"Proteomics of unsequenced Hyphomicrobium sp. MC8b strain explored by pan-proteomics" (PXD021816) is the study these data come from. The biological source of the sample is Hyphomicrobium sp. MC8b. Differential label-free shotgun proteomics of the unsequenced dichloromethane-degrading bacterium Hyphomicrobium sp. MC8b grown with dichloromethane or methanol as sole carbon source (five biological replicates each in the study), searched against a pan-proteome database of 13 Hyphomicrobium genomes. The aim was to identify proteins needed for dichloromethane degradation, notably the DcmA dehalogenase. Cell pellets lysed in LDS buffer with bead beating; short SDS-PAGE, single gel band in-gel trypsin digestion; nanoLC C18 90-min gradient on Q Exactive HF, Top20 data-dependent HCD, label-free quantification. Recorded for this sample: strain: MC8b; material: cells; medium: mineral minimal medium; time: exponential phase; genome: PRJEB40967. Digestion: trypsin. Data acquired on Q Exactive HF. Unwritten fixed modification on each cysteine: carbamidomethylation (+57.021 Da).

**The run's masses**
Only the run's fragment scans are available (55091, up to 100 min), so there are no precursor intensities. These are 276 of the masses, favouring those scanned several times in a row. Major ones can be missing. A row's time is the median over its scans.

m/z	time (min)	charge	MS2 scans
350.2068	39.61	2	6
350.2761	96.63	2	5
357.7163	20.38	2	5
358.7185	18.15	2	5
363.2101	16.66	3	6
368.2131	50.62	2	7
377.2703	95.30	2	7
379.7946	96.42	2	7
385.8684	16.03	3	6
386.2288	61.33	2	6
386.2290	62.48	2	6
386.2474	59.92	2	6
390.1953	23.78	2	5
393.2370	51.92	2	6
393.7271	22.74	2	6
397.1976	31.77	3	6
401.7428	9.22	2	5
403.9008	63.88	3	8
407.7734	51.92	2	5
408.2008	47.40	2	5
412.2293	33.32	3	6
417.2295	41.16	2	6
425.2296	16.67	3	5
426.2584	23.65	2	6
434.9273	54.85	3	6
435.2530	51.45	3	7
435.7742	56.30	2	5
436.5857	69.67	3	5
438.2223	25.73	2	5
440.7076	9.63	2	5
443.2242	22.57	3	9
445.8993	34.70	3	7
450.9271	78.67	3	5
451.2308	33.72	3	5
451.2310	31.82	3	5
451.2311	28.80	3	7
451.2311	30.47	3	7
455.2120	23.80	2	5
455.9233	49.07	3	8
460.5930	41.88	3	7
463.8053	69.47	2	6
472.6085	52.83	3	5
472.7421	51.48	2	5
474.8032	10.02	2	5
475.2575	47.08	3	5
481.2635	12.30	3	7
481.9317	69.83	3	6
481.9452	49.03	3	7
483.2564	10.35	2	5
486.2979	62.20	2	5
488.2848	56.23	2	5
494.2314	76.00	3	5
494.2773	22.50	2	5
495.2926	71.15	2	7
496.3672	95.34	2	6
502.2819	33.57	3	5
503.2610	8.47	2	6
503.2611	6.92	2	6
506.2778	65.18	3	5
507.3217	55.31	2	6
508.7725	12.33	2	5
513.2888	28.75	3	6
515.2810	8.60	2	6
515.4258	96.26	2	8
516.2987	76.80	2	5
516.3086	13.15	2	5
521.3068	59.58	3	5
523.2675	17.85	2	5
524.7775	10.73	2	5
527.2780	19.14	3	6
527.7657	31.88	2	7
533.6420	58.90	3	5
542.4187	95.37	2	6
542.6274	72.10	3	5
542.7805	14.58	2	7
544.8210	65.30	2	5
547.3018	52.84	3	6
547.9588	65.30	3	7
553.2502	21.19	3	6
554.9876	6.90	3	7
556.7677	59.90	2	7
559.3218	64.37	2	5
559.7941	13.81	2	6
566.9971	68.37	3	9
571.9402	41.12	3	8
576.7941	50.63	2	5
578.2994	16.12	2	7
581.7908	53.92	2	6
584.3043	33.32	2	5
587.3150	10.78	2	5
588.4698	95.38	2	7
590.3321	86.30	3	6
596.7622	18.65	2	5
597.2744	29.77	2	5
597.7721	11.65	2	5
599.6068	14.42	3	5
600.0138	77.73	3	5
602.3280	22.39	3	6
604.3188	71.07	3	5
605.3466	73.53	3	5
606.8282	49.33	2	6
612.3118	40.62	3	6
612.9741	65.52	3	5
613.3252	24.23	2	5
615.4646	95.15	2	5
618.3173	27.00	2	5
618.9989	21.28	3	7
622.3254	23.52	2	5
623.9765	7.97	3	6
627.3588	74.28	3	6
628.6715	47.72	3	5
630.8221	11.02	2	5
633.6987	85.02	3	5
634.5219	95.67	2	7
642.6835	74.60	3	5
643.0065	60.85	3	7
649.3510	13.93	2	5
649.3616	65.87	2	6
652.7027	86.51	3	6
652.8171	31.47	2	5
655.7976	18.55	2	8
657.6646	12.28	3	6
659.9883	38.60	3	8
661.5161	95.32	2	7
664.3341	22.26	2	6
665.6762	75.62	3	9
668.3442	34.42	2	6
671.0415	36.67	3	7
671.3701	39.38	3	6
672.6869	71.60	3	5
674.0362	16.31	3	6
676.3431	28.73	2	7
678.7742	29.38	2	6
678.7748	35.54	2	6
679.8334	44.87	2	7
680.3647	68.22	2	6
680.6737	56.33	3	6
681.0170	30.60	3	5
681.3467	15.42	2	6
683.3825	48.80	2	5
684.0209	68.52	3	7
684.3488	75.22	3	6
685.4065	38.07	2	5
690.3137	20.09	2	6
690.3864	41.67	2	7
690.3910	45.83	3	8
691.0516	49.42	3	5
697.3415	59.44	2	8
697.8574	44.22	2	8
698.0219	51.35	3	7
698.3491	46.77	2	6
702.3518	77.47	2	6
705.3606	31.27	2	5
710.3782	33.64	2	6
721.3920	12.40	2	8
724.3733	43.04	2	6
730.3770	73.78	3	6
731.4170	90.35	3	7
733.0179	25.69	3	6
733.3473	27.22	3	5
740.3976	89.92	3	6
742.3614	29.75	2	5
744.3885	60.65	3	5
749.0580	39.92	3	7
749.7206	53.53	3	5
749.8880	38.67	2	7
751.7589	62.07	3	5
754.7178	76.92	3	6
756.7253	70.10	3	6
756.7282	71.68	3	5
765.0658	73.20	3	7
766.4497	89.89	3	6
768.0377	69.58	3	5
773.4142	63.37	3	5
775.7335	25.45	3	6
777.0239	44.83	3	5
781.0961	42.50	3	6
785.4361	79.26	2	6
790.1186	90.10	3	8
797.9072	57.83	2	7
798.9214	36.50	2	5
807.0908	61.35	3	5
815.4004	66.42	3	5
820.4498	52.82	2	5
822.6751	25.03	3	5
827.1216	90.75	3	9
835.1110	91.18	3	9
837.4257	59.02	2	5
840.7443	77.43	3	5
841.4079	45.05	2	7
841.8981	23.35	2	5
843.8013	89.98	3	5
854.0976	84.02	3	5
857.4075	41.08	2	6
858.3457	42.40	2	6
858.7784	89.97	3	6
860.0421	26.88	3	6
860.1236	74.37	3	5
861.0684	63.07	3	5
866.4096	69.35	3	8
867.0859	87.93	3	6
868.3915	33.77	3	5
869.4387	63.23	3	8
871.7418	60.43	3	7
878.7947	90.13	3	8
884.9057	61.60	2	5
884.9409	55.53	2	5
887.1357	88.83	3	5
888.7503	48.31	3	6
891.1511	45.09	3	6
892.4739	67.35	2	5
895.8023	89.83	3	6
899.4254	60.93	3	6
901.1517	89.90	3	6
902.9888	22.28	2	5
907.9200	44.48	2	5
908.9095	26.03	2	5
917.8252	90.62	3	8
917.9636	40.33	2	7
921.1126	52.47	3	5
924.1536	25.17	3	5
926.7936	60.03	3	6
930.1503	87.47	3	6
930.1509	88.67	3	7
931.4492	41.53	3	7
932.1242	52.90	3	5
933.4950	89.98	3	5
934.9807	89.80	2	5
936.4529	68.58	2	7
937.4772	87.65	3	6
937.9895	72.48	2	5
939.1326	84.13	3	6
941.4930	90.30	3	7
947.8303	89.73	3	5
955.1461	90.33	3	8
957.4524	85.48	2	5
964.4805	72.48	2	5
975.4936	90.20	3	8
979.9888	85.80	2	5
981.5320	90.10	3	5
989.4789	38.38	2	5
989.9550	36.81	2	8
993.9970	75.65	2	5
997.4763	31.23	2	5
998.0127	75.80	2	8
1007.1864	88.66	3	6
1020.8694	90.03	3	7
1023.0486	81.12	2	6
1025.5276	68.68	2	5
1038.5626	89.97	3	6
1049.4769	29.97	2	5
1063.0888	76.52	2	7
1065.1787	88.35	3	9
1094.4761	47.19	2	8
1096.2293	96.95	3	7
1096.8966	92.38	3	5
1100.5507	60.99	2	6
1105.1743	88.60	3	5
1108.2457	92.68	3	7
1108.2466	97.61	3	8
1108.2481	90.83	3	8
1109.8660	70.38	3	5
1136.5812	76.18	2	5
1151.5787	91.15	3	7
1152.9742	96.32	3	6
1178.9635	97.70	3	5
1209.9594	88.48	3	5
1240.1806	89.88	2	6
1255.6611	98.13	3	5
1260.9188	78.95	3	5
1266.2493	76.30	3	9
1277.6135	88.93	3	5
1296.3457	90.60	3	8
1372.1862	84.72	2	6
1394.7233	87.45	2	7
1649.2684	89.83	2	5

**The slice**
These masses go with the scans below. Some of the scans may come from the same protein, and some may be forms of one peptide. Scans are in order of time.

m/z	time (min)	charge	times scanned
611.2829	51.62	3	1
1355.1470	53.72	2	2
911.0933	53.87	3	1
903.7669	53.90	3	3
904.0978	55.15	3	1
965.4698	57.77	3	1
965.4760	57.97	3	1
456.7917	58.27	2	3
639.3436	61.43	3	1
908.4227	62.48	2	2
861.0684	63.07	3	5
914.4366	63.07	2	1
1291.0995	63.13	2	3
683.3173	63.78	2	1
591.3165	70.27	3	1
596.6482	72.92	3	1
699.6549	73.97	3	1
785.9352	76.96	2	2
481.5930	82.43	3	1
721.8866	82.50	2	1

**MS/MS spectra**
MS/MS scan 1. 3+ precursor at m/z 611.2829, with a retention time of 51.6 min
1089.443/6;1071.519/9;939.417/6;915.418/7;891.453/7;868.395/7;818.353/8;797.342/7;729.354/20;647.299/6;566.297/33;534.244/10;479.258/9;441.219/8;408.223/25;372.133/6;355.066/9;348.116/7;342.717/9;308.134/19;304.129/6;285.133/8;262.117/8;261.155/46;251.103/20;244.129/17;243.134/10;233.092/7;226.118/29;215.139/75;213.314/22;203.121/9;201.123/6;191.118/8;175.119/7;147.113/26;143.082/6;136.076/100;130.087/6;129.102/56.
Best hit: LESM[Oxidation]HFGVADYSAFNK
Estimated confidence: near certain
Competing matches: -
Source protein: Beta-methylmalyl-CoA/L-malyl-CoA lyase (SAMN04488557_3113, A0A1I7NRV7, Hyphomicrobium facile)
Fragment ions: 129.102: y1-H2O, 130.087: y1-NH3, 136.076: imm(Y), 147.113: y1, 215.139: a2, 233.092: int YS-H2O, 243.134: b2, 244.129: y2-NH3, 251.103: int YS, 261.155: y2, 262.117: int FN, 285.133: int HF, 372.133: int SM[Oxidation]H, 408.223: y3, 479.258: y4, 566.297: y5, 729.354: y6, 818.353: b7, 915.418: y8, 1071.519: y10

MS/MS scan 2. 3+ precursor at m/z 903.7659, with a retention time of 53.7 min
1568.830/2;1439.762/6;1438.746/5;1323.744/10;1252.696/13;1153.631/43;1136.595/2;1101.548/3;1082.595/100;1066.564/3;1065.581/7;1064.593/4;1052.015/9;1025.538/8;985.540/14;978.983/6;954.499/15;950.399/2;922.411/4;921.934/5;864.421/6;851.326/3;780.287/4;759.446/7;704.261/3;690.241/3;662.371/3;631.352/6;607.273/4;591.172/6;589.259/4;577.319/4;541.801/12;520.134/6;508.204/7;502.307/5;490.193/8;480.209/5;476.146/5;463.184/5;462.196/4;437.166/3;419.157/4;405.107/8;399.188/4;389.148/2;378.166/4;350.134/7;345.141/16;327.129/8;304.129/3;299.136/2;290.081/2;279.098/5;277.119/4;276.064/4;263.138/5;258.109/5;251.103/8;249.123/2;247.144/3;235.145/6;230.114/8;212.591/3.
Best hit: SAADYVFLDCEDAVAPPEKEQARK
Estimated confidence: near certain
Competing matches: -
Source protein: Beta-methylmalyl-CoA/L-malyl-CoA lyase (SAMN04488557_3113, A0A1I7NRV7, Hyphomicrobium facile)
Fragment ions: 230.114: b3, 235.145: int YV-CO, 247.144: int VF, 251.103: int DY-CO, 258.109: int EQ, 263.138: int YV, 276.064: int DC, 279.098: int DY, 290.081: int CE, 327.129: b4-H2O, 345.141: b4, 350.134: int ADY, 378.166: int DYV, 389.148: int LDC, 405.107: int DCE, 476.146: int CEDA, 480.209: a5, 490.193: b5-H2O, 502.307: y4, 508.204: b5, 520.134: int DCED, 541.801: y9 2+, 577.319: y10 2+, 589.259: b6-H2O, 607.273: b6, 631.352: y5, 662.371: y12 2+, 759.446: y6, 864.421: y15 2+, 921.934: y16 2+, 985.540: y8, 1052.015: y18 2+, 1064.593: y9-H2O, 1082.595: y9, 1101.548: y19 2+, 1136.595: y10-NH3, 1153.631: y10, 1252.696: y11, 1323.744: y12

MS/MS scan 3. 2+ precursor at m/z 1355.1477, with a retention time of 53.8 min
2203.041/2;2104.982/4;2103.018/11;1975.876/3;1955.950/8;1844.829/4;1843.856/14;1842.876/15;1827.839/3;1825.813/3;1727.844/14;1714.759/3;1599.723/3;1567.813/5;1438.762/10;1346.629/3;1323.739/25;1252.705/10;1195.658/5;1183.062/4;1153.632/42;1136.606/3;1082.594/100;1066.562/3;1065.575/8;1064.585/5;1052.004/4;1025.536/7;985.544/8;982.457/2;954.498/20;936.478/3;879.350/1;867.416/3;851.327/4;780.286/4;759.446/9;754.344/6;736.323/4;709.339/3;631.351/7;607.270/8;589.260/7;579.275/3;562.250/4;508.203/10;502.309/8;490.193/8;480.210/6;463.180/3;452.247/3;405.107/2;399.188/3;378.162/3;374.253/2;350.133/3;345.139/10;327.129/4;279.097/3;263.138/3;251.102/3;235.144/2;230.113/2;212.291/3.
Same neutral mass as scan 2, in a different charge state and at about the same time. Shared peaks include that scan's y5, y6, y8, y9, y10, y11, y12 and y18 2+.
Best hit: SAADYVFLDCEDAVAPPEKEQARK
Estimated confidence: near certain
Competing matches: -
Source protein: Beta-methylmalyl-CoA/L-malyl-CoA lyase (SAMN04488557_3113, A0A1I7NRV7, Hyphomicrobium facile)
Fragment ions: 230.113: b3, 235.144: int YV-CO, 251.102: int DY-CO, 263.138: int YV, 279.097: int DY, 327.129: b4-H2O, 345.139: b4, 350.133: int ADY, 374.253: y3, 405.107: int DCE, 452.247: int PPEK, 480.210: a5, 490.193: b5-H2O, 502.309: y4, 508.203: b5, 579.275: a6, 589.260: b6-H2O, 607.270: b6, 631.351: y5, 736.323: b7-H2O, 754.344: b7, 759.446: y6, 867.416: b8, 982.457: b9, 985.544: y8, 1052.004: y18 2+, 1064.585: y9-H2O, 1065.575: y9-NH3, 1082.594: y9, 1136.606: y10-NH3, 1153.632: y10, 1183.062: y20 2+, 1252.705: y11, 1323.739: y12, 1346.629: p-NH3 2+, 1438.762: y13, 1567.813: y14, 1727.844: y15, 1825.813: y16-NH3, 1842.876: y16, 1955.950: y17, 2103.018: y18

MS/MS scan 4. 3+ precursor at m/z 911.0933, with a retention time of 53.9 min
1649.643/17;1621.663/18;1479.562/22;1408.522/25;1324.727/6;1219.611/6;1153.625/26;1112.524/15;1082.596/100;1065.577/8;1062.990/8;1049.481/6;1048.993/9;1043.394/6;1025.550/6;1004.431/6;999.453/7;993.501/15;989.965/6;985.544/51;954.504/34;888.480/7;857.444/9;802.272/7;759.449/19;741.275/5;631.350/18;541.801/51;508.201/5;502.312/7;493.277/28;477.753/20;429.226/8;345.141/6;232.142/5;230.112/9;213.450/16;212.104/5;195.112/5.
Compared with scan 3, the neutral mass is about 21.98 Da heavier. Shared peaks include that scan's b4, b5, y4, y5, y6, y8, y9 and y10. Shifted by that mass, divided by the ion's charge: that scan's b9 to 1004.431, y18 2+ to 1062.990.
Best hit: SAADYVFLDCEDAVAPPEKEQARK with a sodium ion in place of a proton (+21.982 Da) (unlocalised)
Estimated confidence: very likely
Competing matches: -
Source protein: Beta-methylmalyl-CoA/L-malyl-CoA lyase (SAMN04488557_3113, A0A1I7NRV7, Hyphomicrobium facile)
Fragment ions: 195.112: int PP, 212.104: b3-H2O, 230.112: b3, 345.141: b4, 493.277: y8 2+, 502.312: y4, 508.201: b5, 541.801: y9 2+, 631.350: y5, 759.449: y6, 888.480: y7, 985.544: y8, 1004.431: b9, 1062.990: y18 2+, 1065.577: y9-NH3, 1082.596: y9, 1112.524: y19 2+, 1153.625: y10, 1408.522: b12, 1479.562: b13

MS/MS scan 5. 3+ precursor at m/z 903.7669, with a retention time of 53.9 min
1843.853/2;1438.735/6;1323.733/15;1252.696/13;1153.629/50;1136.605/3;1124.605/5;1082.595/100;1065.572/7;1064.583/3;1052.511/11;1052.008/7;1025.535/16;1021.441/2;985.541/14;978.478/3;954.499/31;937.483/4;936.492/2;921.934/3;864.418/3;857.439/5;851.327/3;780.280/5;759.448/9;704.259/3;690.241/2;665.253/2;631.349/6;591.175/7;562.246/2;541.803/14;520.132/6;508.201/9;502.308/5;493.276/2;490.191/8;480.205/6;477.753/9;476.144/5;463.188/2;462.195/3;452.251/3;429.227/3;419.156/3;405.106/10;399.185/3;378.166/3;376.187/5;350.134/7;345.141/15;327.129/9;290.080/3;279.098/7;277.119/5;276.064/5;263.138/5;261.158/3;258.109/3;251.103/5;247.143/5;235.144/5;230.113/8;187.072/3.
The same neutral mass as scan 3, in a different charge state and at about the same time. Shared peaks include scan 3's y5, y6, y8, y9, y10, y11, y12 and y18 2+.
Best hit: SAADYVFLDCEDAVAPPEKEQARK
Estimated confidence: near certain
Competing matches: -
Source protein: Beta-methylmalyl-CoA/L-malyl-CoA lyase (SAMN04488557_3113, A0A1I7NRV7, Hyphomicrobium facile)
Fragment ions: 187.072: int AD, 230.113: b3, 235.144: int YV-CO, 247.143: int VF, 251.103: int DY-CO, 258.109: int EQ, 261.158: int FL, 263.138: int YV, 276.064: int DC, 279.098: int DY, 290.080: int CE, 327.129: b4-H2O, 345.141: b4, 350.134: int ADY, 376.187: int FLD, 378.166: int DYV, 405.106: int DCE, 452.251: int PPEK, 476.144: int CEDA, 480.205: a5, 490.191: b5-H2O, 493.276: y8 2+, 502.308: y4, 508.201: b5, 520.132: int DCED, 541.803: y9 2+, 631.349: y5, 759.448: y6, 864.418: y15 2+, 921.934: y16 2+, 978.478: y17 2+, 985.541: y8, 1052.008: y18 2+, 1052.511: y18 2+ iso1, 1064.583: y9-H2O, 1065.572: y9-NH3, 1082.595: y9, 1136.605: y10-NH3, 1153.629: y10, 1252.696: y11, 1323.733: y12

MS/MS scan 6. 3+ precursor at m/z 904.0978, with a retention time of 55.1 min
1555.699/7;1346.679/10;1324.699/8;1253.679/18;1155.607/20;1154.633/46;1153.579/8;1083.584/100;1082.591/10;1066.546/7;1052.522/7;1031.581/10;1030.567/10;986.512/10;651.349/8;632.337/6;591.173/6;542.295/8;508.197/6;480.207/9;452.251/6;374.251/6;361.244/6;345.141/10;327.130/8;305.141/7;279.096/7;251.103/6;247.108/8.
Relative to scan 3, the neutral mass is about 0.99 Da heavier. Shared peaks include scan 3's b4, b5 and y3. Shifted by that mass: scan 3's y5 to 632.337, y8 to 986.512, y9 to 1083.584, y10 to 1154.633, y11 to 1253.679.
Best hit: SAADYVFLDCEDAVAPPEKEQ[Deamidated]ARK
Estimated confidence: very likely
Competing matches: -
Source protein: Beta-methylmalyl-CoA/L-malyl-CoA lyase (SAMN04488557_3113, A0A1I7NRV7, Hyphomicrobium facile)
Fragment ions: 251.103: int DY-CO, 279.096: int DY, 327.130: b4-H2O, 345.141: b4, 374.251: y3, 452.251: int PPEK, 480.207: a5, 508.197: b5, 542.295: y9 2+, 632.337: y5, 986.512: y8, 1052.522: y18 2+, 1066.546: y9-NH3, 1083.584: y9, 1154.633: y10, 1253.679: y11, 1324.699: y12

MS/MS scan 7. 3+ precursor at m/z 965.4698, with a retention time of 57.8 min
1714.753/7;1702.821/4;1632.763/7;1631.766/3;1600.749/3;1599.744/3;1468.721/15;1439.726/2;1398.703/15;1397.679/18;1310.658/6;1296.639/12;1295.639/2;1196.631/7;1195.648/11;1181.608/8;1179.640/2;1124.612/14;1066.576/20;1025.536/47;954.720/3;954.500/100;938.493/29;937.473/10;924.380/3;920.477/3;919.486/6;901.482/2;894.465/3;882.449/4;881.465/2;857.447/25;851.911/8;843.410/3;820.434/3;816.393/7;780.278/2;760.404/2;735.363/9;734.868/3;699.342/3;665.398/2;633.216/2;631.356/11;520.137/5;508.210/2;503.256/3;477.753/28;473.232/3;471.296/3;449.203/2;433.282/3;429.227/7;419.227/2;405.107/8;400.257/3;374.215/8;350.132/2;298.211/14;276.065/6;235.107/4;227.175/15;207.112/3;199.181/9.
Best hit: ALKSAADYVFLDCEDAVAPPEKEQAR isolated at M+1
Estimated confidence: toss-up
Competing matches: AIKSAADYVFLDCEDAVAPPEKEQAR isolated at M+1 - toss-up
Source protein: Beta-methylmalyl-CoA/L-malyl-CoA lyase (SAMN04488557_3113, A0A1I7NRV7, Hyphomicrobium facile)
Fragment ions (first sequence): 276.065: int DC, 374.215: y3, 400.257: b4, 405.107: int DCE, 429.227: y7 2+, 449.203: int ADYV, 471.296: b5, 477.753: y8 2+, 503.256: y4, 520.137: int DCED, 631.356: y5, 760.404: y6, 820.434: b8, 857.447: y7, 901.482: b9-H2O, 919.486: b9, 937.473: y8-NH3, 954.500: y8, 1025.536: y9, 1066.576: b10, 1124.612: y10, 1179.640: b11, 1195.648: y11, 1310.658: y12, 1439.726: y13, 1599.744: y14, 1600.749: y14 iso1, 1714.753: y15

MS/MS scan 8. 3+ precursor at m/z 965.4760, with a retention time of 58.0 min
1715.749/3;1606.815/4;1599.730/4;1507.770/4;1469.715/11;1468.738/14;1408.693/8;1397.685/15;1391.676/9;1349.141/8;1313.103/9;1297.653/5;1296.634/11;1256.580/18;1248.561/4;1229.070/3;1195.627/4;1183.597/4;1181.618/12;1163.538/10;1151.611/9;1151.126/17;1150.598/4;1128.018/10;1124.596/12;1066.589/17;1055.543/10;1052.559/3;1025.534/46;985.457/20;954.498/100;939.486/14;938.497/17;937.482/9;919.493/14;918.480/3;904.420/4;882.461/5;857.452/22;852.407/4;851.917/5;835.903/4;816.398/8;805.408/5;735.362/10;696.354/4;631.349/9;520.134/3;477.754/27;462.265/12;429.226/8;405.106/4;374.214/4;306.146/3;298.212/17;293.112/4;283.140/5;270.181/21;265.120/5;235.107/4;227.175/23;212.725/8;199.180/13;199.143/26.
Best hit: ALKSAADYVFLDCEDAVAPPEKEQAR isolated at M+1
Estimated confidence: toss-up
Competing matches: AIKSAADYVFLDCEDAVAPPEKEQAR isolated at M+1 - toss-up
Source protein: Beta-methylmalyl-CoA/L-malyl-CoA lyase (SAMN04488557_3113, A0A1I7NRV7, Hyphomicrobium facile)
Fragment ions (first sequence): 374.214: y3, 405.106: int DCE, 429.226: y7 2+, 477.754: y8 2+, 520.134: int DCED, 631.349: y5, 857.452: y7, 919.493: b9, 937.482: y8-NH3, 954.498: y8, 1025.534: y9, 1124.596: y10, 1195.627: y11, 1599.730: y14

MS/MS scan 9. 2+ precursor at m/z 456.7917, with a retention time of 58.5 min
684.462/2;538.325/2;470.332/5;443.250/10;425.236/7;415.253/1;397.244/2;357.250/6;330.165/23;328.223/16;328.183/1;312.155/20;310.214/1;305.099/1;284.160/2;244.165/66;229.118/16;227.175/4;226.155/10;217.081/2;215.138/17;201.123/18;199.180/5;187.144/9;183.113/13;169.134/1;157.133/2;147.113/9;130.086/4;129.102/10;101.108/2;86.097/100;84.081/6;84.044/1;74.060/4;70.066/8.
Best hit: LDTILIPK
Estimated confidence: near certain
Competing matches: -
Source protein: Beta-methylmalyl-CoA/L-malyl-CoA lyase (SAMN04488557_3113, A0A1I7NRV7, Hyphomicrobium facile)
Fragment ions: 70.066: imm(P), 74.060: imm(T), 84.081: imm(K-NH3), 86.097: imm(L/I), 101.108: imm(K), 129.102: y1-H2O, 130.086: y1-NH3, 147.113: y1, 187.144: int TI-CO, 199.180: int IL-CO, 201.123: a2, 215.138: int TI, 217.081: int DT, 226.155: y2-H2O, 227.175: int IL, 229.118: b2, 244.165: y2, 310.214: int TIL-H2O, 312.155: b3-H2O, 328.223: int TIL, 330.165: b3, 357.250: y3, 415.253: a4, 425.236: b4-H2O, 443.250: b4, 470.332: y4, 538.325: b5-H2O, 684.462: y6

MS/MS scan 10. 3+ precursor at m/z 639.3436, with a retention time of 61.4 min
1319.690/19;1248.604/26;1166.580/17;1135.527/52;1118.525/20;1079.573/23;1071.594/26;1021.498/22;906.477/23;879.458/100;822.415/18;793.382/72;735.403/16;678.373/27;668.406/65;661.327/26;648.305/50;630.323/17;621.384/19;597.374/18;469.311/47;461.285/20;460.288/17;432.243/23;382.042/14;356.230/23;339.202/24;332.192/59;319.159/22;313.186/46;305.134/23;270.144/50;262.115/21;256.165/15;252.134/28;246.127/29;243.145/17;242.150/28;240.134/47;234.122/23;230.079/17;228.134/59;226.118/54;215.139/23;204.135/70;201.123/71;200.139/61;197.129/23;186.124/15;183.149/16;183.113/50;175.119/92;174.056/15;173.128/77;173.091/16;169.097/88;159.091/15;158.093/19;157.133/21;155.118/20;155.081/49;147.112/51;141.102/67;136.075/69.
Best hit: KNIIQALNDLDW[Dioxidation]KGAGK
Estimated confidence: very likely
Competing matches: -
Source protein: a variant or close relative of Beta-methylmalyl-CoA/L-malyl-CoA lyase (SAMN04488557_3113, A0A1I7NRV7, Hyphomicrobium facile)
Fragment ions: 147.112: y1, 159.091: imm(W), 186.124: y2-H2O, 204.135: y2, 226.118: b2-NH3, 243.145: b2, 313.186: int IQA, 332.192: y4, 339.202: b3-NH3, 356.230: b3, 460.288: y5, 469.311: b4, 597.374: b5, 661.327: y6-NH3, 668.406: b6, 793.382: y7, 906.477: y8, 1021.498: y9, 1118.525: y10-NH3, 1135.527: y10, 1248.604: y11

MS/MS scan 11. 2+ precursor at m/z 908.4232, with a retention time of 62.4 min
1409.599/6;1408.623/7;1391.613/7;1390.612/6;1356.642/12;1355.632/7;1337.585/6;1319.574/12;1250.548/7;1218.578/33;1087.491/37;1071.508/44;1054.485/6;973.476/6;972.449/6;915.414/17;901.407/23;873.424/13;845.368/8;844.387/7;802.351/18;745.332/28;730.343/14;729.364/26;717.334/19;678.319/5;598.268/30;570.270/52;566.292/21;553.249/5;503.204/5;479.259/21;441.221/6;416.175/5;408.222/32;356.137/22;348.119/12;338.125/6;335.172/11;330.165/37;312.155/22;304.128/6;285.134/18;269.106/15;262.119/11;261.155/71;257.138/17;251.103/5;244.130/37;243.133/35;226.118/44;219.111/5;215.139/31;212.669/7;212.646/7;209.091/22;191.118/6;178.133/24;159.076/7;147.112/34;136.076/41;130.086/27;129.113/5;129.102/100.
Compared with scan 1, this peptide measures about 16.00 Da lighter. The peaks in common include that scan's y1, y2, y3, y4, y5, y6, y8 and y10. Shifted by that mass: that scan's b7 to 802.351.
Best hit: LESMHFGVADYSAFNK
Estimated confidence: near certain
Competing matches: -
Source protein: Beta-methylmalyl-CoA/L-malyl-CoA lyase (SAMN04488557_3113, A0A1I7NRV7, Hyphomicrobium facile)
Fragment ions: 129.102: y1-H2O, 130.086: y1-NH3, 136.076: imm(Y), 147.112: y1, 159.076: int SA, 191.118: int AF-CO, 215.139: a2, 219.111: int AF, 243.133: b2, 244.130: y2-NH3, 251.103: int YS, 257.138: int HF-CO, 261.155: y2, 262.119: int FN, 269.106: int MH, 285.134: int HF, 312.155: b3-H2O, 330.165: b3, 338.125: int SMH-H2O, 348.119: int ESM, 356.137: int SMH, 408.222: y3, 416.175: int MHF, 441.221: int HFGV, 479.259: y4, 503.204: int SMHF, 566.292: y5, 570.270: a5, 598.268: b5, 678.319: y12 2+, 717.334: a6, 729.364: y6, 745.332: b6, 802.351: b7, 844.387: y7, 915.414: y8, 972.449: b9, 1054.485: y10-NH3, 1071.508: y10, 1087.491: b10, 1218.578: y11, 1250.548: b11, 1319.574: b12-H2O, 1337.585: b12, 1355.632: y12, 1390.612: b13-H2O, 1391.613: b13-H2O iso1, 1408.623: b13

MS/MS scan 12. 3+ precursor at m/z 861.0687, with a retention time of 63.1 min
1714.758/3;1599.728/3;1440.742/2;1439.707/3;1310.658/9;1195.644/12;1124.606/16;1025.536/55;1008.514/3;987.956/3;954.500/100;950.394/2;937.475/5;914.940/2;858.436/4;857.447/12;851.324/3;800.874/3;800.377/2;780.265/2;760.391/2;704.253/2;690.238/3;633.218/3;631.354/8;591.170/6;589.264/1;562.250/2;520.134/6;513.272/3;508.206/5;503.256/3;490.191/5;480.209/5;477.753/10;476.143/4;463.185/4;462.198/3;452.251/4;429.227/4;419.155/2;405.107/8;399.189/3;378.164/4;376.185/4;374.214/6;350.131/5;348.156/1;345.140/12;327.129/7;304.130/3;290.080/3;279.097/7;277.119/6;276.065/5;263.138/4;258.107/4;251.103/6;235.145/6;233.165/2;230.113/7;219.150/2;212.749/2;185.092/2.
Against scan 2, the neutral mass is about 128.09 Da lighter. Recurring here: scan 2's b3, b4 and b5. Moved by the same mass: that scan's y4 to 374.214 (y3 here), y5 to 503.256 (y4 here), y6 to 631.354 (y5 here), y8 to 857.447 (y7 here), y9 to 954.500 (y8 here).
Best hit: SAADYVFLDCEDAVAPPEKEQAR
Estimated confidence: near certain
Competing matches: -
Source protein: Beta-methylmalyl-CoA/L-malyl-CoA lyase (SAMN04488557_3113, A0A1I7NRV7, Hyphomicrobium facile)
Fragment ions: 230.113: b3, 235.145: int YV-CO, 251.103: int DY-CO, 258.107: int EQ, 263.138: int YV, 276.065: int DC, 279.097: int DY, 290.080: int CE, 327.129: b4-H2O, 345.140: b4, 350.131: int ADY, 374.214: y3, 376.185: int FLD, 378.164: int DYV, 405.107: int DCE, 429.227: y7 2+, 452.251: int PPEK, 476.143: int CEDA, 477.753: y8 2+, 480.209: a5, 490.191: b5-H2O, 503.256: y4, 508.206: b5, 513.272: y9 2+, 520.134: int DCED, 589.264: b6-H2O, 631.354: y5, 760.391: y6, 800.377: y14 2+, 800.874: y14 2+ iso1, 857.447: y7, 937.475: y8-NH3, 954.500: y8, 987.956: y17 2+, 1008.514: y9-NH3, 1025.536: y9, 1124.606: y10, 1195.644: y11, 1310.658: y12, 1439.707: y13, 1599.728: y14, 1714.758: y15

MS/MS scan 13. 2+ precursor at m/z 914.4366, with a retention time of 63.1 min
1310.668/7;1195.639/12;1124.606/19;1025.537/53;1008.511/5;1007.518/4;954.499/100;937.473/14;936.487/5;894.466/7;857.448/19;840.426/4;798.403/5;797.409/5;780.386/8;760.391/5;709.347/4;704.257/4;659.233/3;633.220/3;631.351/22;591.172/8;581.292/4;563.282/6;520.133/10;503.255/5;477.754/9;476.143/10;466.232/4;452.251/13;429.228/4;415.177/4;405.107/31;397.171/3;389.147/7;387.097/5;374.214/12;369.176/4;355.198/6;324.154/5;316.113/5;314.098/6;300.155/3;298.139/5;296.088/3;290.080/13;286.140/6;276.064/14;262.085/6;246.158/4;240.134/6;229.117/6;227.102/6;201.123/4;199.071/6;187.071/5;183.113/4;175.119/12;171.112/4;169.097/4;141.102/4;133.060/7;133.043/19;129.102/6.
Against scan 12, the neutral mass is about 753.33 Da lighter. The peaks in common include that scan's y6, y7, y8, y8 2+, y9, y10, y11 and y12.
Best hit: LDCEDAVAPPEKEQAR
Estimated confidence: near certain
Competing matches: -
Source protein: Beta-methylmalyl-CoA/L-malyl-CoA lyase (SAMN04488557_3113, A0A1I7NRV7, Hyphomicrobium facile)
Fragment ions: 133.043: imm(C(cam)), 141.102: int AP-CO, 169.097: int AP, 171.112: int AV, 175.119: y1, 187.071: int DA, 201.123: a2, 227.102: int PE, 229.117: b2, 246.158: y2, 262.085: int CE-CO, 276.064: int DC, 286.140: int DAV, 290.080: int CE, 316.113: int EDA, 324.154: int PPE, 355.198: int PEK, 374.214: y3, 387.097: int DCE-H2O, 389.147: b3, 405.107: int DCE, 452.251: int PPEK, 476.143: int CEDA, 477.754: y8 2+, 503.255: y4, 520.133: int DCED, 581.292: int PPEKE, 631.351: y5, 633.220: b5, 704.257: b6, 709.347: int PPEKEQ, 760.391: y6, 840.426: y7-NH3, 857.448: y7, 936.487: y8-H2O, 937.473: y8-NH3, 954.499: y8, 1007.518: y9-H2O, 1008.511: y9-NH3, 1025.537: y9, 1124.606: y10, 1195.639: y11, 1310.668: y12

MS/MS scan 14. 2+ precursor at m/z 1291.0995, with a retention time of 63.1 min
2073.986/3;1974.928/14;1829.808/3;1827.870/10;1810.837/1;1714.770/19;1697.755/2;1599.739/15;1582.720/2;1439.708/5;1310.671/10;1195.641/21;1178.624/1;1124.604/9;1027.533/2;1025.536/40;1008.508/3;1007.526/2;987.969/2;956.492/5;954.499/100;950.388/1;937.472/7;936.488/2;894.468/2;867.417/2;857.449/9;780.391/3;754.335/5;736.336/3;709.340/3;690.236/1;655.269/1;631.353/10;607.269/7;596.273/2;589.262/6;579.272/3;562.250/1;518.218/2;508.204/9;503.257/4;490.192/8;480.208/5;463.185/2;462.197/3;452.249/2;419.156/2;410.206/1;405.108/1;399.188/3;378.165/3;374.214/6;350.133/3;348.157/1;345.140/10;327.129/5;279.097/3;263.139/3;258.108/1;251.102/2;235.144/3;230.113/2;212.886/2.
Same neutral mass as scan 12, in a different charge state and at about the same time. The peaks in common include scan 12's y9, y10, y11, y12, y13, y14, y15 and y17 2+.
Best hit: SAADYVFLDCEDAVAPPEKEQAR
Estimated confidence: near certain
Competing matches: -
Source protein: Beta-methylmalyl-CoA/L-malyl-CoA lyase (SAMN04488557_3113, A0A1I7NRV7, Hyphomicrobium facile)
Fragment ions: 230.113: b3, 235.144: int YV-CO, 251.102: int DY-CO, 258.108: int EQ, 263.139: int YV, 279.097: int DY, 327.129: b4-H2O, 345.140: b4, 350.133: int ADY, 374.214: y3, 378.165: int DYV, 405.108: int DCE, 410.206: int YVF, 452.249: int PPEK, 480.208: a5, 490.192: b5-H2O, 503.257: y4, 508.204: b5, 589.262: b6-H2O, 607.269: b6, 631.353: y5, 736.336: b7-H2O, 754.335: b7, 857.449: y7, 867.417: b8, 936.488: y8-H2O, 937.472: y8-NH3, 954.499: y8, 987.969: y17 2+, 1007.526: y9-H2O, 1008.508: y9-NH3, 1025.536: y9, 1124.604: y10, 1178.624: y11-NH3, 1195.641: y11, 1310.671: y12, 1439.708: y13, 1582.720: y14-NH3, 1599.739: y14, 1697.755: y15-NH3, 1714.770: y15, 1810.837: y16-NH3, 1827.870: y16, 1974.928: y17, 2073.986: y18

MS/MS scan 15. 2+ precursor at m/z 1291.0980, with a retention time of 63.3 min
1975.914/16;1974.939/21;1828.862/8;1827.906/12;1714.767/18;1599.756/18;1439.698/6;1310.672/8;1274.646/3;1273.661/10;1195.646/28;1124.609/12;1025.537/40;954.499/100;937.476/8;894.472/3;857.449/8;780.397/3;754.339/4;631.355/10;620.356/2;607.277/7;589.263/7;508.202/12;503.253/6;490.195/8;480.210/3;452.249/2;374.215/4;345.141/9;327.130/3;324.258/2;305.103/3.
Same neutral mass as scan 12, in a different charge state and at about the same time. Recurring here: scan 12's y8, y9, y10, y11, y12, y13, y14 and y15.
Best hit: SAADYVFLDCEDAVAPPEKEQAR
Estimated confidence: near certain
Competing matches: -
Source protein: Beta-methylmalyl-CoA/L-malyl-CoA lyase (SAMN04488557_3113, A0A1I7NRV7, Hyphomicrobium facile)
Fragment ions: 327.130: b4-H2O, 345.141: b4, 374.215: y3, 452.249: int PPEK, 480.210: a5, 490.195: b5-H2O, 503.253: y4, 508.202: b5, 589.263: b6-H2O, 607.277: b6, 631.355: y5, 754.339: b7, 857.449: y7, 937.476: y8-NH3, 954.499: y8, 1025.537: y9, 1124.609: y10, 1195.646: y11, 1310.672: y12, 1439.698: y13, 1599.756: y14, 1714.767: y15, 1974.939: y17

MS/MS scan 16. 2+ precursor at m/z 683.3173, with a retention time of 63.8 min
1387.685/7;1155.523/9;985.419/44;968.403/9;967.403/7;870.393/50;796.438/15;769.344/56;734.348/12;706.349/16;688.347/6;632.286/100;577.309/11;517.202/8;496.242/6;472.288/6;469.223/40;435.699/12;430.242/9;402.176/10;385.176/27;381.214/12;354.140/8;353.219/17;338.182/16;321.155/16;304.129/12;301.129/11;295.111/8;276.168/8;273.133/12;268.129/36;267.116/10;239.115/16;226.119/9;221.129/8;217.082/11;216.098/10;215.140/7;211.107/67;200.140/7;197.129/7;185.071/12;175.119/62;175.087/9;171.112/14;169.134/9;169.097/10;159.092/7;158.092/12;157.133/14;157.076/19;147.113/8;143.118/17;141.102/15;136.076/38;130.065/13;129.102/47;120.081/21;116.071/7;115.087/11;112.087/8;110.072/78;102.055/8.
Best hit: IN[Ammonia-loss]GLDTHYMYR
Estimated confidence: likely
Competing matches: -
Source protein: Beta-methylmalyl-CoA/L-malyl-CoA lyase (SAMN04488557_3113, A0A1I7NRV7, Hyphomicrobium facile), if the peptide is right
Fragment ions: 110.072: imm(H), 112.087: imm(R-NH3), 136.076: imm(Y), 143.118: int GL-CO, 158.092: y1-NH3, 171.112: int GL, 175.119: y1, 211.107: b2, 217.082: int DT, 239.115: int TH, 267.116: int YM-CO, 268.129: b3, 273.133: int HY-CO, 295.111: int YM, 301.129: int HY, 321.155: y2-NH3, 338.182: y2, 353.219: a4, 354.140: int DTH, 381.214: b4, 385.176: y5 2+, 402.176: int THY, 435.699: y6 2+, 469.223: y3, 496.242: b5, 517.202: int DTHY, 632.286: y4, 706.349: a7, 734.348: b7, 769.344: y5, 870.393: y6, 967.403: y7-H2O, 968.403: y7-H2O iso1, 985.419: y7, 1155.523: y9

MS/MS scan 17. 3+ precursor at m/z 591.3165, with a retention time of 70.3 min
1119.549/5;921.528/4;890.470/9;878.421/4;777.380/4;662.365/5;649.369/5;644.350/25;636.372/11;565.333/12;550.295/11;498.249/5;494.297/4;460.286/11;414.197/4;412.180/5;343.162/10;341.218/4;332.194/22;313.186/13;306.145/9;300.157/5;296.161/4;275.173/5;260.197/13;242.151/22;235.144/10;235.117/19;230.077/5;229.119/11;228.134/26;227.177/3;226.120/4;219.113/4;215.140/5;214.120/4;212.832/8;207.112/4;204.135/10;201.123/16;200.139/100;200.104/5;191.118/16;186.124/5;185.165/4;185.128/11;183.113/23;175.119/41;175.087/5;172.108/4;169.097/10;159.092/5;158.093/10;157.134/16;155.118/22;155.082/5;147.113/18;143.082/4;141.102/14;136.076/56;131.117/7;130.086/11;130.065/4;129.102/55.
Against scan 10, the neutral mass is about 144.08 Da lighter. Recurring here: that scan's y1, y2, y4 and y5.
Best hit: NIIQALNDLDW[Oxidation]KGAGK
Estimated confidence: very likely
Competing matches: -
Source protein: a variant or close relative of Beta-methylmalyl-CoA/L-malyl-CoA lyase (SAMN04488557_3113, A0A1I7NRV7, Hyphomicrobium facile)
Fragment ions: 129.102: y1-H2O, 130.086: y1-NH3, 147.113: y1, 159.092: imm(W), 186.124: y2-H2O, 200.139: a2, 204.135: y2, 228.134: b2, 275.173: y3, 313.186: int IQA, 332.194: y4, 341.218: b3, 343.162: int LND, 414.197: int ALND, 460.286: y5, 636.372: b6-NH3, 662.365: y6, 777.380: y7, 890.470: y8, 1119.549: y10

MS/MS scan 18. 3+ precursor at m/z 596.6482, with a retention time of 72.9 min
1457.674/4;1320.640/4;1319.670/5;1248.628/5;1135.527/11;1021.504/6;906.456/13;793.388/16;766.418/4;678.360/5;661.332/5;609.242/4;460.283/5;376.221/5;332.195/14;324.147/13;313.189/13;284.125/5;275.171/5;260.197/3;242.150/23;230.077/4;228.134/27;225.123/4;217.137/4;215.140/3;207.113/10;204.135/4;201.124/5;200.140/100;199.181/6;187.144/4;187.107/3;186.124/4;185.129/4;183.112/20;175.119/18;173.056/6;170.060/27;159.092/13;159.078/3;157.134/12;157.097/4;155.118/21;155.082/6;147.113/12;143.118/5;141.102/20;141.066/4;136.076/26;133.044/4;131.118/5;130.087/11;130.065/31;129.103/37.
Compared with scan 10, this peptide measures about 128.09 Da lighter. Recurring here: scan 10's y1, y2, y4, y5, y7, y9, y10 and y11.
Best hit: NIIQALNDLDW[Dioxidation]KGAGK
Estimated confidence: very likely
Competing matches: -
Source protein: a variant or close relative of Beta-methylmalyl-CoA/L-malyl-CoA lyase (SAMN04488557_3113, A0A1I7NRV7, Hyphomicrobium facile)
Fragment ions: 129.103: y1-H2O, 130.087: y1-NH3, 147.113: y1, 157.134: int AL-CO, 159.092: imm(W), 185.129: int AL, 186.124: y2-H2O, 187.107: y2-NH3, 200.140: a2, 204.135: y2, 228.134: b2, 230.077: int ND, 242.150: int IQ, 275.171: y3, 313.189: int IQA, 332.195: y4, 460.283: y5, 661.332: y6-NH3, 678.360: y6, 793.388: y7, 906.456: y8, 1021.504: y9, 1135.527: y10, 1248.628: y11, 1319.670: y12

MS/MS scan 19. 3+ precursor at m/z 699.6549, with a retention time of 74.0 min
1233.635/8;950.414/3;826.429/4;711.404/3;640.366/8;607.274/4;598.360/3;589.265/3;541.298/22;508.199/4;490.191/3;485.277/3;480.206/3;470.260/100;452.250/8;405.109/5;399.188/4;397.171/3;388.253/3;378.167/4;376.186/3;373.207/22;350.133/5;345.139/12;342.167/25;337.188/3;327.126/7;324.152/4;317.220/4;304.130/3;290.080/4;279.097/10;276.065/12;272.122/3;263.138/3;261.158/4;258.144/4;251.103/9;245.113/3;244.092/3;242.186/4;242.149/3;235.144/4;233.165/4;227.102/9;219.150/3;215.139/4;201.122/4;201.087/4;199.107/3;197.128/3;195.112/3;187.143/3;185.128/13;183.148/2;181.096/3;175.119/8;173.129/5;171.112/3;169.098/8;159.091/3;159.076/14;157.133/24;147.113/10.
Compared with scan 15, the neutral mass is about 484.24 Da lighter. Recurring here: that scan's b4, b5 and b6. Shifted by that mass: scan 15's y5 to 147.113 (y1 here), y7 to 373.207 (y3 here), y8 to 470.260 (y4 here), y9 to 541.298 (y5 here), y10 to 640.366 (y6 here).
Best hit: SAADYVFLDCEDAVAPPEK
Estimated confidence: near certain
Competing matches: -
Source protein: Beta-methylmalyl-CoA/L-malyl-CoA lyase (SAMN04488557_3113, A0A1I7NRV7, Hyphomicrobium facile)
Fragment ions: 147.113: y1, 159.076: b2, 169.098: int AP, 171.112: int AV, 195.112: int PP, 199.107: int PE-CO, 227.102: int PE, 233.165: int FL-CO, 235.144: int YV-CO, 242.149: int AVA, 251.103: int DY-CO, 258.144: y2-H2O, 261.158: int FL, 263.138: int YV, 276.065: int DC, 279.097: int DY, 290.080: int CE, 327.126: b4-H2O, 345.139: b4, 350.133: int ADY, 373.207: y3, 376.186: int FLD, 378.167: int DYV, 405.109: int DCE, 452.250: y4-H2O, 470.260: y4, 480.206: a5, 490.191: b5-H2O, 508.199: b5, 541.298: y5, 589.265: b6-H2O, 607.274: b6, 640.366: y6, 711.404: y7, 826.429: y8

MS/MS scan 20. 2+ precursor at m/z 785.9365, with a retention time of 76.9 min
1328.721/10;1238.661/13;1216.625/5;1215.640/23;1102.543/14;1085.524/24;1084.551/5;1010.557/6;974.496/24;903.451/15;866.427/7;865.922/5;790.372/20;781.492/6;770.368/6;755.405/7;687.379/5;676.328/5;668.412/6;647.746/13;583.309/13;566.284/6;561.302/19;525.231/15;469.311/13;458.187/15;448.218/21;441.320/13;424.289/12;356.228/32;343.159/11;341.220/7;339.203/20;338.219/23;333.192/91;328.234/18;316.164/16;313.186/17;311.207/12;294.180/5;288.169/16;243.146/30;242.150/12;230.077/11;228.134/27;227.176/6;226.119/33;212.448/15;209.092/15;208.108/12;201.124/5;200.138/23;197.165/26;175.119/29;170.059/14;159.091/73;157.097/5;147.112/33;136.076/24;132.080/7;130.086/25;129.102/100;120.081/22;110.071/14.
Against scan 10, this peptide measures about 345.15 Da lighter. Shared peaks include scan 10's b2, b3, b4, b6 and y1. Moved by the same mass: scan 10's y10 to 790.372 (y6 here), y11 to 903.451 (y7 here).
Best hit: KNIIQALNDLDWK
Estimated confidence: near certain
Competing matches: -
Source protein: Beta-methylmalyl-CoA/L-malyl-CoA lyase (SAMN04488557_3113, A0A1I7NRV7, Hyphomicrobium facile)
Fragment ions: 129.102: y1-H2O, 130.086: y1-NH3, 147.112: y1, 159.091: imm(W), 200.138: int NI-CO, 226.119: b2-NH3, 227.176: int II, 228.134: int NI, 230.077: int ND, 242.150: int IQ, 243.146: b2, 313.186: int IQA, 316.164: y2-NH3, 328.234: a3, 333.192: y2, 338.219: b3-H2O, 339.203: b3-NH3, 341.220: int NII, 343.159: int LND, 356.228: b3, 441.320: a4, 448.218: y3, 458.187: int NDLD, 469.311: b4, 561.302: y4, 668.412: b6, 676.328: y5, 781.492: b7, 790.372: y6, 903.451: y7, 974.496: y8, 1010.557: b9, 1084.551: y9-H2O, 1085.524: y9-NH3, 1102.543: y9, 1215.640: y10, 1238.661: b11, 1328.721: y11

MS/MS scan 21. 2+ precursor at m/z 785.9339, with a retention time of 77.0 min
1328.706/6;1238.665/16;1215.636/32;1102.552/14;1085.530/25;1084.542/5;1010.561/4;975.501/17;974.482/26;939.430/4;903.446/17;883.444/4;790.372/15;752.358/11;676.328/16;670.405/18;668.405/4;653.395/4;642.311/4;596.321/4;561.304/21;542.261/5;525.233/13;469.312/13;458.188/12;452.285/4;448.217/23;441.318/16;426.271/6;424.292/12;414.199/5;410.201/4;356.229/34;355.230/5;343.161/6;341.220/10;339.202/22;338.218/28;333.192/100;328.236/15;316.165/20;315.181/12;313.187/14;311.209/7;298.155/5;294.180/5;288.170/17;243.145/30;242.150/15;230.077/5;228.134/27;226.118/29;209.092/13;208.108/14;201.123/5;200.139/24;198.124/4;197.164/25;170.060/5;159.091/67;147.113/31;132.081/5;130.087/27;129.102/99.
Same precursor as scan 20 and at about the same time. Shared peaks include scan 20's y4, y5, y6, y7, y8, y9, y10 and y11.
Best hit: KNIIQALNDLDWK
Estimated confidence: near certain
Competing matches: -
Source protein: Beta-methylmalyl-CoA/L-malyl-CoA lyase (SAMN04488557_3113, A0A1I7NRV7, Hyphomicrobium facile)
Fragment ions: 129.102: y1-H2O, 130.087: y1-NH3, 147.113: y1, 159.091: imm(W), 200.139: int NI-CO, 226.118: b2-NH3, 228.134: int NI, 230.077: int ND, 242.150: int IQ, 243.145: b2, 313.187: int IQA, 315.181: y2-H2O, 316.165: y2-NH3, 328.236: a3, 333.192: y2, 338.218: b3-H2O, 339.202: b3-NH3, 341.220: int NII, 343.161: int LND, 356.229: b3, 414.199: int ALND, 426.271: int IIQA, 441.318: a4, 448.217: y3, 452.285: b4-NH3, 458.188: int NDLD, 469.312: b4, 561.304: y4, 668.405: b6, 676.328: y5, 790.372: y6, 903.446: y7, 974.482: y8, 1010.561: b9, 1084.542: y9-H2O, 1085.530: y9-NH3, 1102.552: y9, 1215.636: y10, 1238.665: b11, 1328.706: y11

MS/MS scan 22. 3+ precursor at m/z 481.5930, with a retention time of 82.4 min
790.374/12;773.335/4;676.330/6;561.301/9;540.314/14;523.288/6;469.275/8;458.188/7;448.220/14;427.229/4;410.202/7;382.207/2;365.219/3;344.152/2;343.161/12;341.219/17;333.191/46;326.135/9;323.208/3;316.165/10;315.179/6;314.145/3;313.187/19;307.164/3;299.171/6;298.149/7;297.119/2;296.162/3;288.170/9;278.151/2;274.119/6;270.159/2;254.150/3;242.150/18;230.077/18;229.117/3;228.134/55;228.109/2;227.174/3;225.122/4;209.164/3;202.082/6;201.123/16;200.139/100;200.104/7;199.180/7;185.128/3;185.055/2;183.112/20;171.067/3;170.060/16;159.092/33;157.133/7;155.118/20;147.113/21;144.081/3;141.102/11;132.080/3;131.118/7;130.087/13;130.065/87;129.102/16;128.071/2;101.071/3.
Against scan 21, the neutral mass is about 128.10 Da lighter. The peaks in common include scan 21's y1, y2, y3, y4, y5 and y6. Shifted by that mass: scan 21's b3 to 228.134 (b2 here), b4 to 341.219 (b3 here), b6 to 540.314 (b5 here).
Best hit: NIIQALNDLDWK
Estimated confidence: near certain
Competing matches: -
Source protein: Beta-methylmalyl-CoA/L-malyl-CoA lyase (SAMN04488557_3113, A0A1I7NRV7, Hyphomicrobium facile)
Fragment ions: 101.071: imm(Q), 129.102: y1-H2O, 130.087: y1-NH3, 147.113: y1, 157.133: int AL-CO, 159.092: imm(W), 185.128: int AL, 199.180: int II-CO, 200.104: int QA, 200.139: a2, 201.123: int DL-CO, 202.082: int ND-CO, 227.174: int II, 228.134: b2, 229.117: int DL, 230.077: int ND, 242.150: int IQ, 299.171: int ALN, 313.187: int IQA, 316.165: y2-NH3, 323.208: b3-H2O, 333.191: y2, 341.219: b3, 343.161: int LND, 427.229: int QALN, 448.220: y3, 458.188: int NDLD, 469.275: b4, 523.288: b5-NH3, 540.314: b5, 561.301: y4, 676.330: y5, 790.374: y6

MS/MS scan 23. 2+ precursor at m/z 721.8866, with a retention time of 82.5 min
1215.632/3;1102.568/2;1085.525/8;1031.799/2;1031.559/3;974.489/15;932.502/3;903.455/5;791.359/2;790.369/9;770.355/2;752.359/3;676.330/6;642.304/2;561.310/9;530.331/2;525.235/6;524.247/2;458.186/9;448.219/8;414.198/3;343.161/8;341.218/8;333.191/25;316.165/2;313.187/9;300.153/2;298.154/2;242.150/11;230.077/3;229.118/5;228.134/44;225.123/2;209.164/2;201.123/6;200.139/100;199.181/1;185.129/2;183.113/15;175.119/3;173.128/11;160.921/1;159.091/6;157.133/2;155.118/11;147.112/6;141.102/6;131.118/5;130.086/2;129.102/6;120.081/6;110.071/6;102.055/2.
Same neutral mass as scan 22, in a different charge state and at about the same time. The peaks in common include that scan's b2, b3, y1, y2, y3, y5 and y6.
Best hit: NIIQALNDLDWK
Estimated confidence: near certain
Competing matches: -
Source protein: Beta-methylmalyl-CoA/L-malyl-CoA lyase (SAMN04488557_3113, A0A1I7NRV7, Hyphomicrobium facile)
Fragment ions: 129.102: y1-H2O, 130.086: y1-NH3, 147.112: y1, 157.133: int AL-CO, 159.091: imm(W), 185.129: int AL, 200.139: a2, 201.123: int DL-CO, 228.134: b2, 229.118: int DL, 230.077: int ND, 242.150: int IQ, 313.187: int IQA, 316.165: y2-NH3, 333.191: y2, 341.218: b3, 343.161: int LND, 414.198: int ALND, 448.219: y3, 458.186: int NDLD, 676.330: y5, 790.369: y6, 903.455: y7, 974.489: y8, 1085.525: y9-NH3, 1215.632: y10

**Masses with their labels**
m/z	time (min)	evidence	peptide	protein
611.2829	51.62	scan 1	LESM[Oxidation]HFGVADYSAFNK	Beta-methylmalyl-CoA/L-malyl-CoA lyase (A0A1I7NRV7)
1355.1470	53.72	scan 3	SAADYVFLDCEDAVAPPEKEQARK	Beta-methylmalyl-CoA/L-malyl-CoA lyase (A0A1I7NRV7)
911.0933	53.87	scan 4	SAADYVFLDCEDAVAPPEKEQARK with a sodium ion in place of a proton (+21.982 Da); the site is not settled	Beta-methylmalyl-CoA/L-malyl-CoA lyase (A0A1I7NRV7)
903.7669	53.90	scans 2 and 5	SAADYVFLDCEDAVAPPEKEQARK	Beta-methylmalyl-CoA/L-malyl-CoA lyase (A0A1I7NRV7)
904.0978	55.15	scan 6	SAADYVFLDCEDAVAPPEKEQ[Deamidated]ARK	Beta-methylmalyl-CoA/L-malyl-CoA lyase (A0A1I7NRV7)
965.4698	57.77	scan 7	ALKSAADYVFLDCEDAVAPPEKEQAR isolated at M+1 (I or L uncertain)	Beta-methylmalyl-CoA/L-malyl-CoA lyase (A0A1I7NRV7)
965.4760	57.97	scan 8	ALKSAADYVFLDCEDAVAPPEKEQAR isolated at M+1 (I or L uncertain)	Beta-methylmalyl-CoA/L-malyl-CoA lyase (A0A1I7NRV7)
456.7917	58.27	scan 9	LDTILIPK	Beta-methylmalyl-CoA/L-malyl-CoA lyase (A0A1I7NRV7)
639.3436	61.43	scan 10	KNIIQALNDLDW[Dioxidation]KGAGK	a variant or close relative of Beta-methylmalyl-CoA/L-malyl-CoA lyase (A0A1I7NRV7)
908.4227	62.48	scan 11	LESMHFGVADYSAFNK	Beta-methylmalyl-CoA/L-malyl-CoA lyase (A0A1I7NRV7)
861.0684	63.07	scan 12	SAADYVFLDCEDAVAPPEKEQAR	Beta-methylmalyl-CoA/L-malyl-CoA lyase (A0A1I7NRV7)
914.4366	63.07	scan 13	LDCEDAVAPPEKEQAR	Beta-methylmalyl-CoA/L-malyl-CoA lyase (A0A1I7NRV7)
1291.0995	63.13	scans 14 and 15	SAADYVFLDCEDAVAPPEKEQAR	Beta-methylmalyl-CoA/L-malyl-CoA lyase (A0A1I7NRV7)
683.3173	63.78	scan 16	IN[Ammonia-loss]GLDTHYMYR (uncertain)	Beta-methylmalyl-CoA/L-malyl-CoA lyase (A0A1I7NRV7), if the peptide is right
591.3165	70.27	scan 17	NIIQALNDLDW[Oxidation]KGAGK	a variant or close relative of Beta-methylmalyl-CoA/L-malyl-CoA lyase (A0A1I7NRV7)
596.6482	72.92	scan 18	NIIQALNDLDW[Dioxidation]KGAGK	a variant or close relative of Beta-methylmalyl-CoA/L-malyl-CoA lyase (A0A1I7NRV7)
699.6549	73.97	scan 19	SAADYVFLDCEDAVAPPEK	Beta-methylmalyl-CoA/L-malyl-CoA lyase (A0A1I7NRV7)
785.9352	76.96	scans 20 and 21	KNIIQALNDLDWK	Beta-methylmalyl-CoA/L-malyl-CoA lyase (A0A1I7NRV7)
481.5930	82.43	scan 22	NIIQALNDLDWK	Beta-methylmalyl-CoA/L-malyl-CoA lyase (A0A1I7NRV7)
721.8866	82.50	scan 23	NIIQALNDLDWK	Beta-methylmalyl-CoA/L-malyl-CoA lyase (A0A1I7NRV7)

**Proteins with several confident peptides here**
- Scans 1, 2, 3, 4, 5, 6, 7, 8, 9, 10, 11, 12, 13, 14, 15, 17, 18, 19, 20, 21, 22 and 23: 11 peptides of Beta-methylmalyl-CoA/L-malyl-CoA lyase (SAMN04488557_3113, A0A1I7NRV7, Hyphomicrobium facile) or of its close relatives. Scan 16 may belong here too.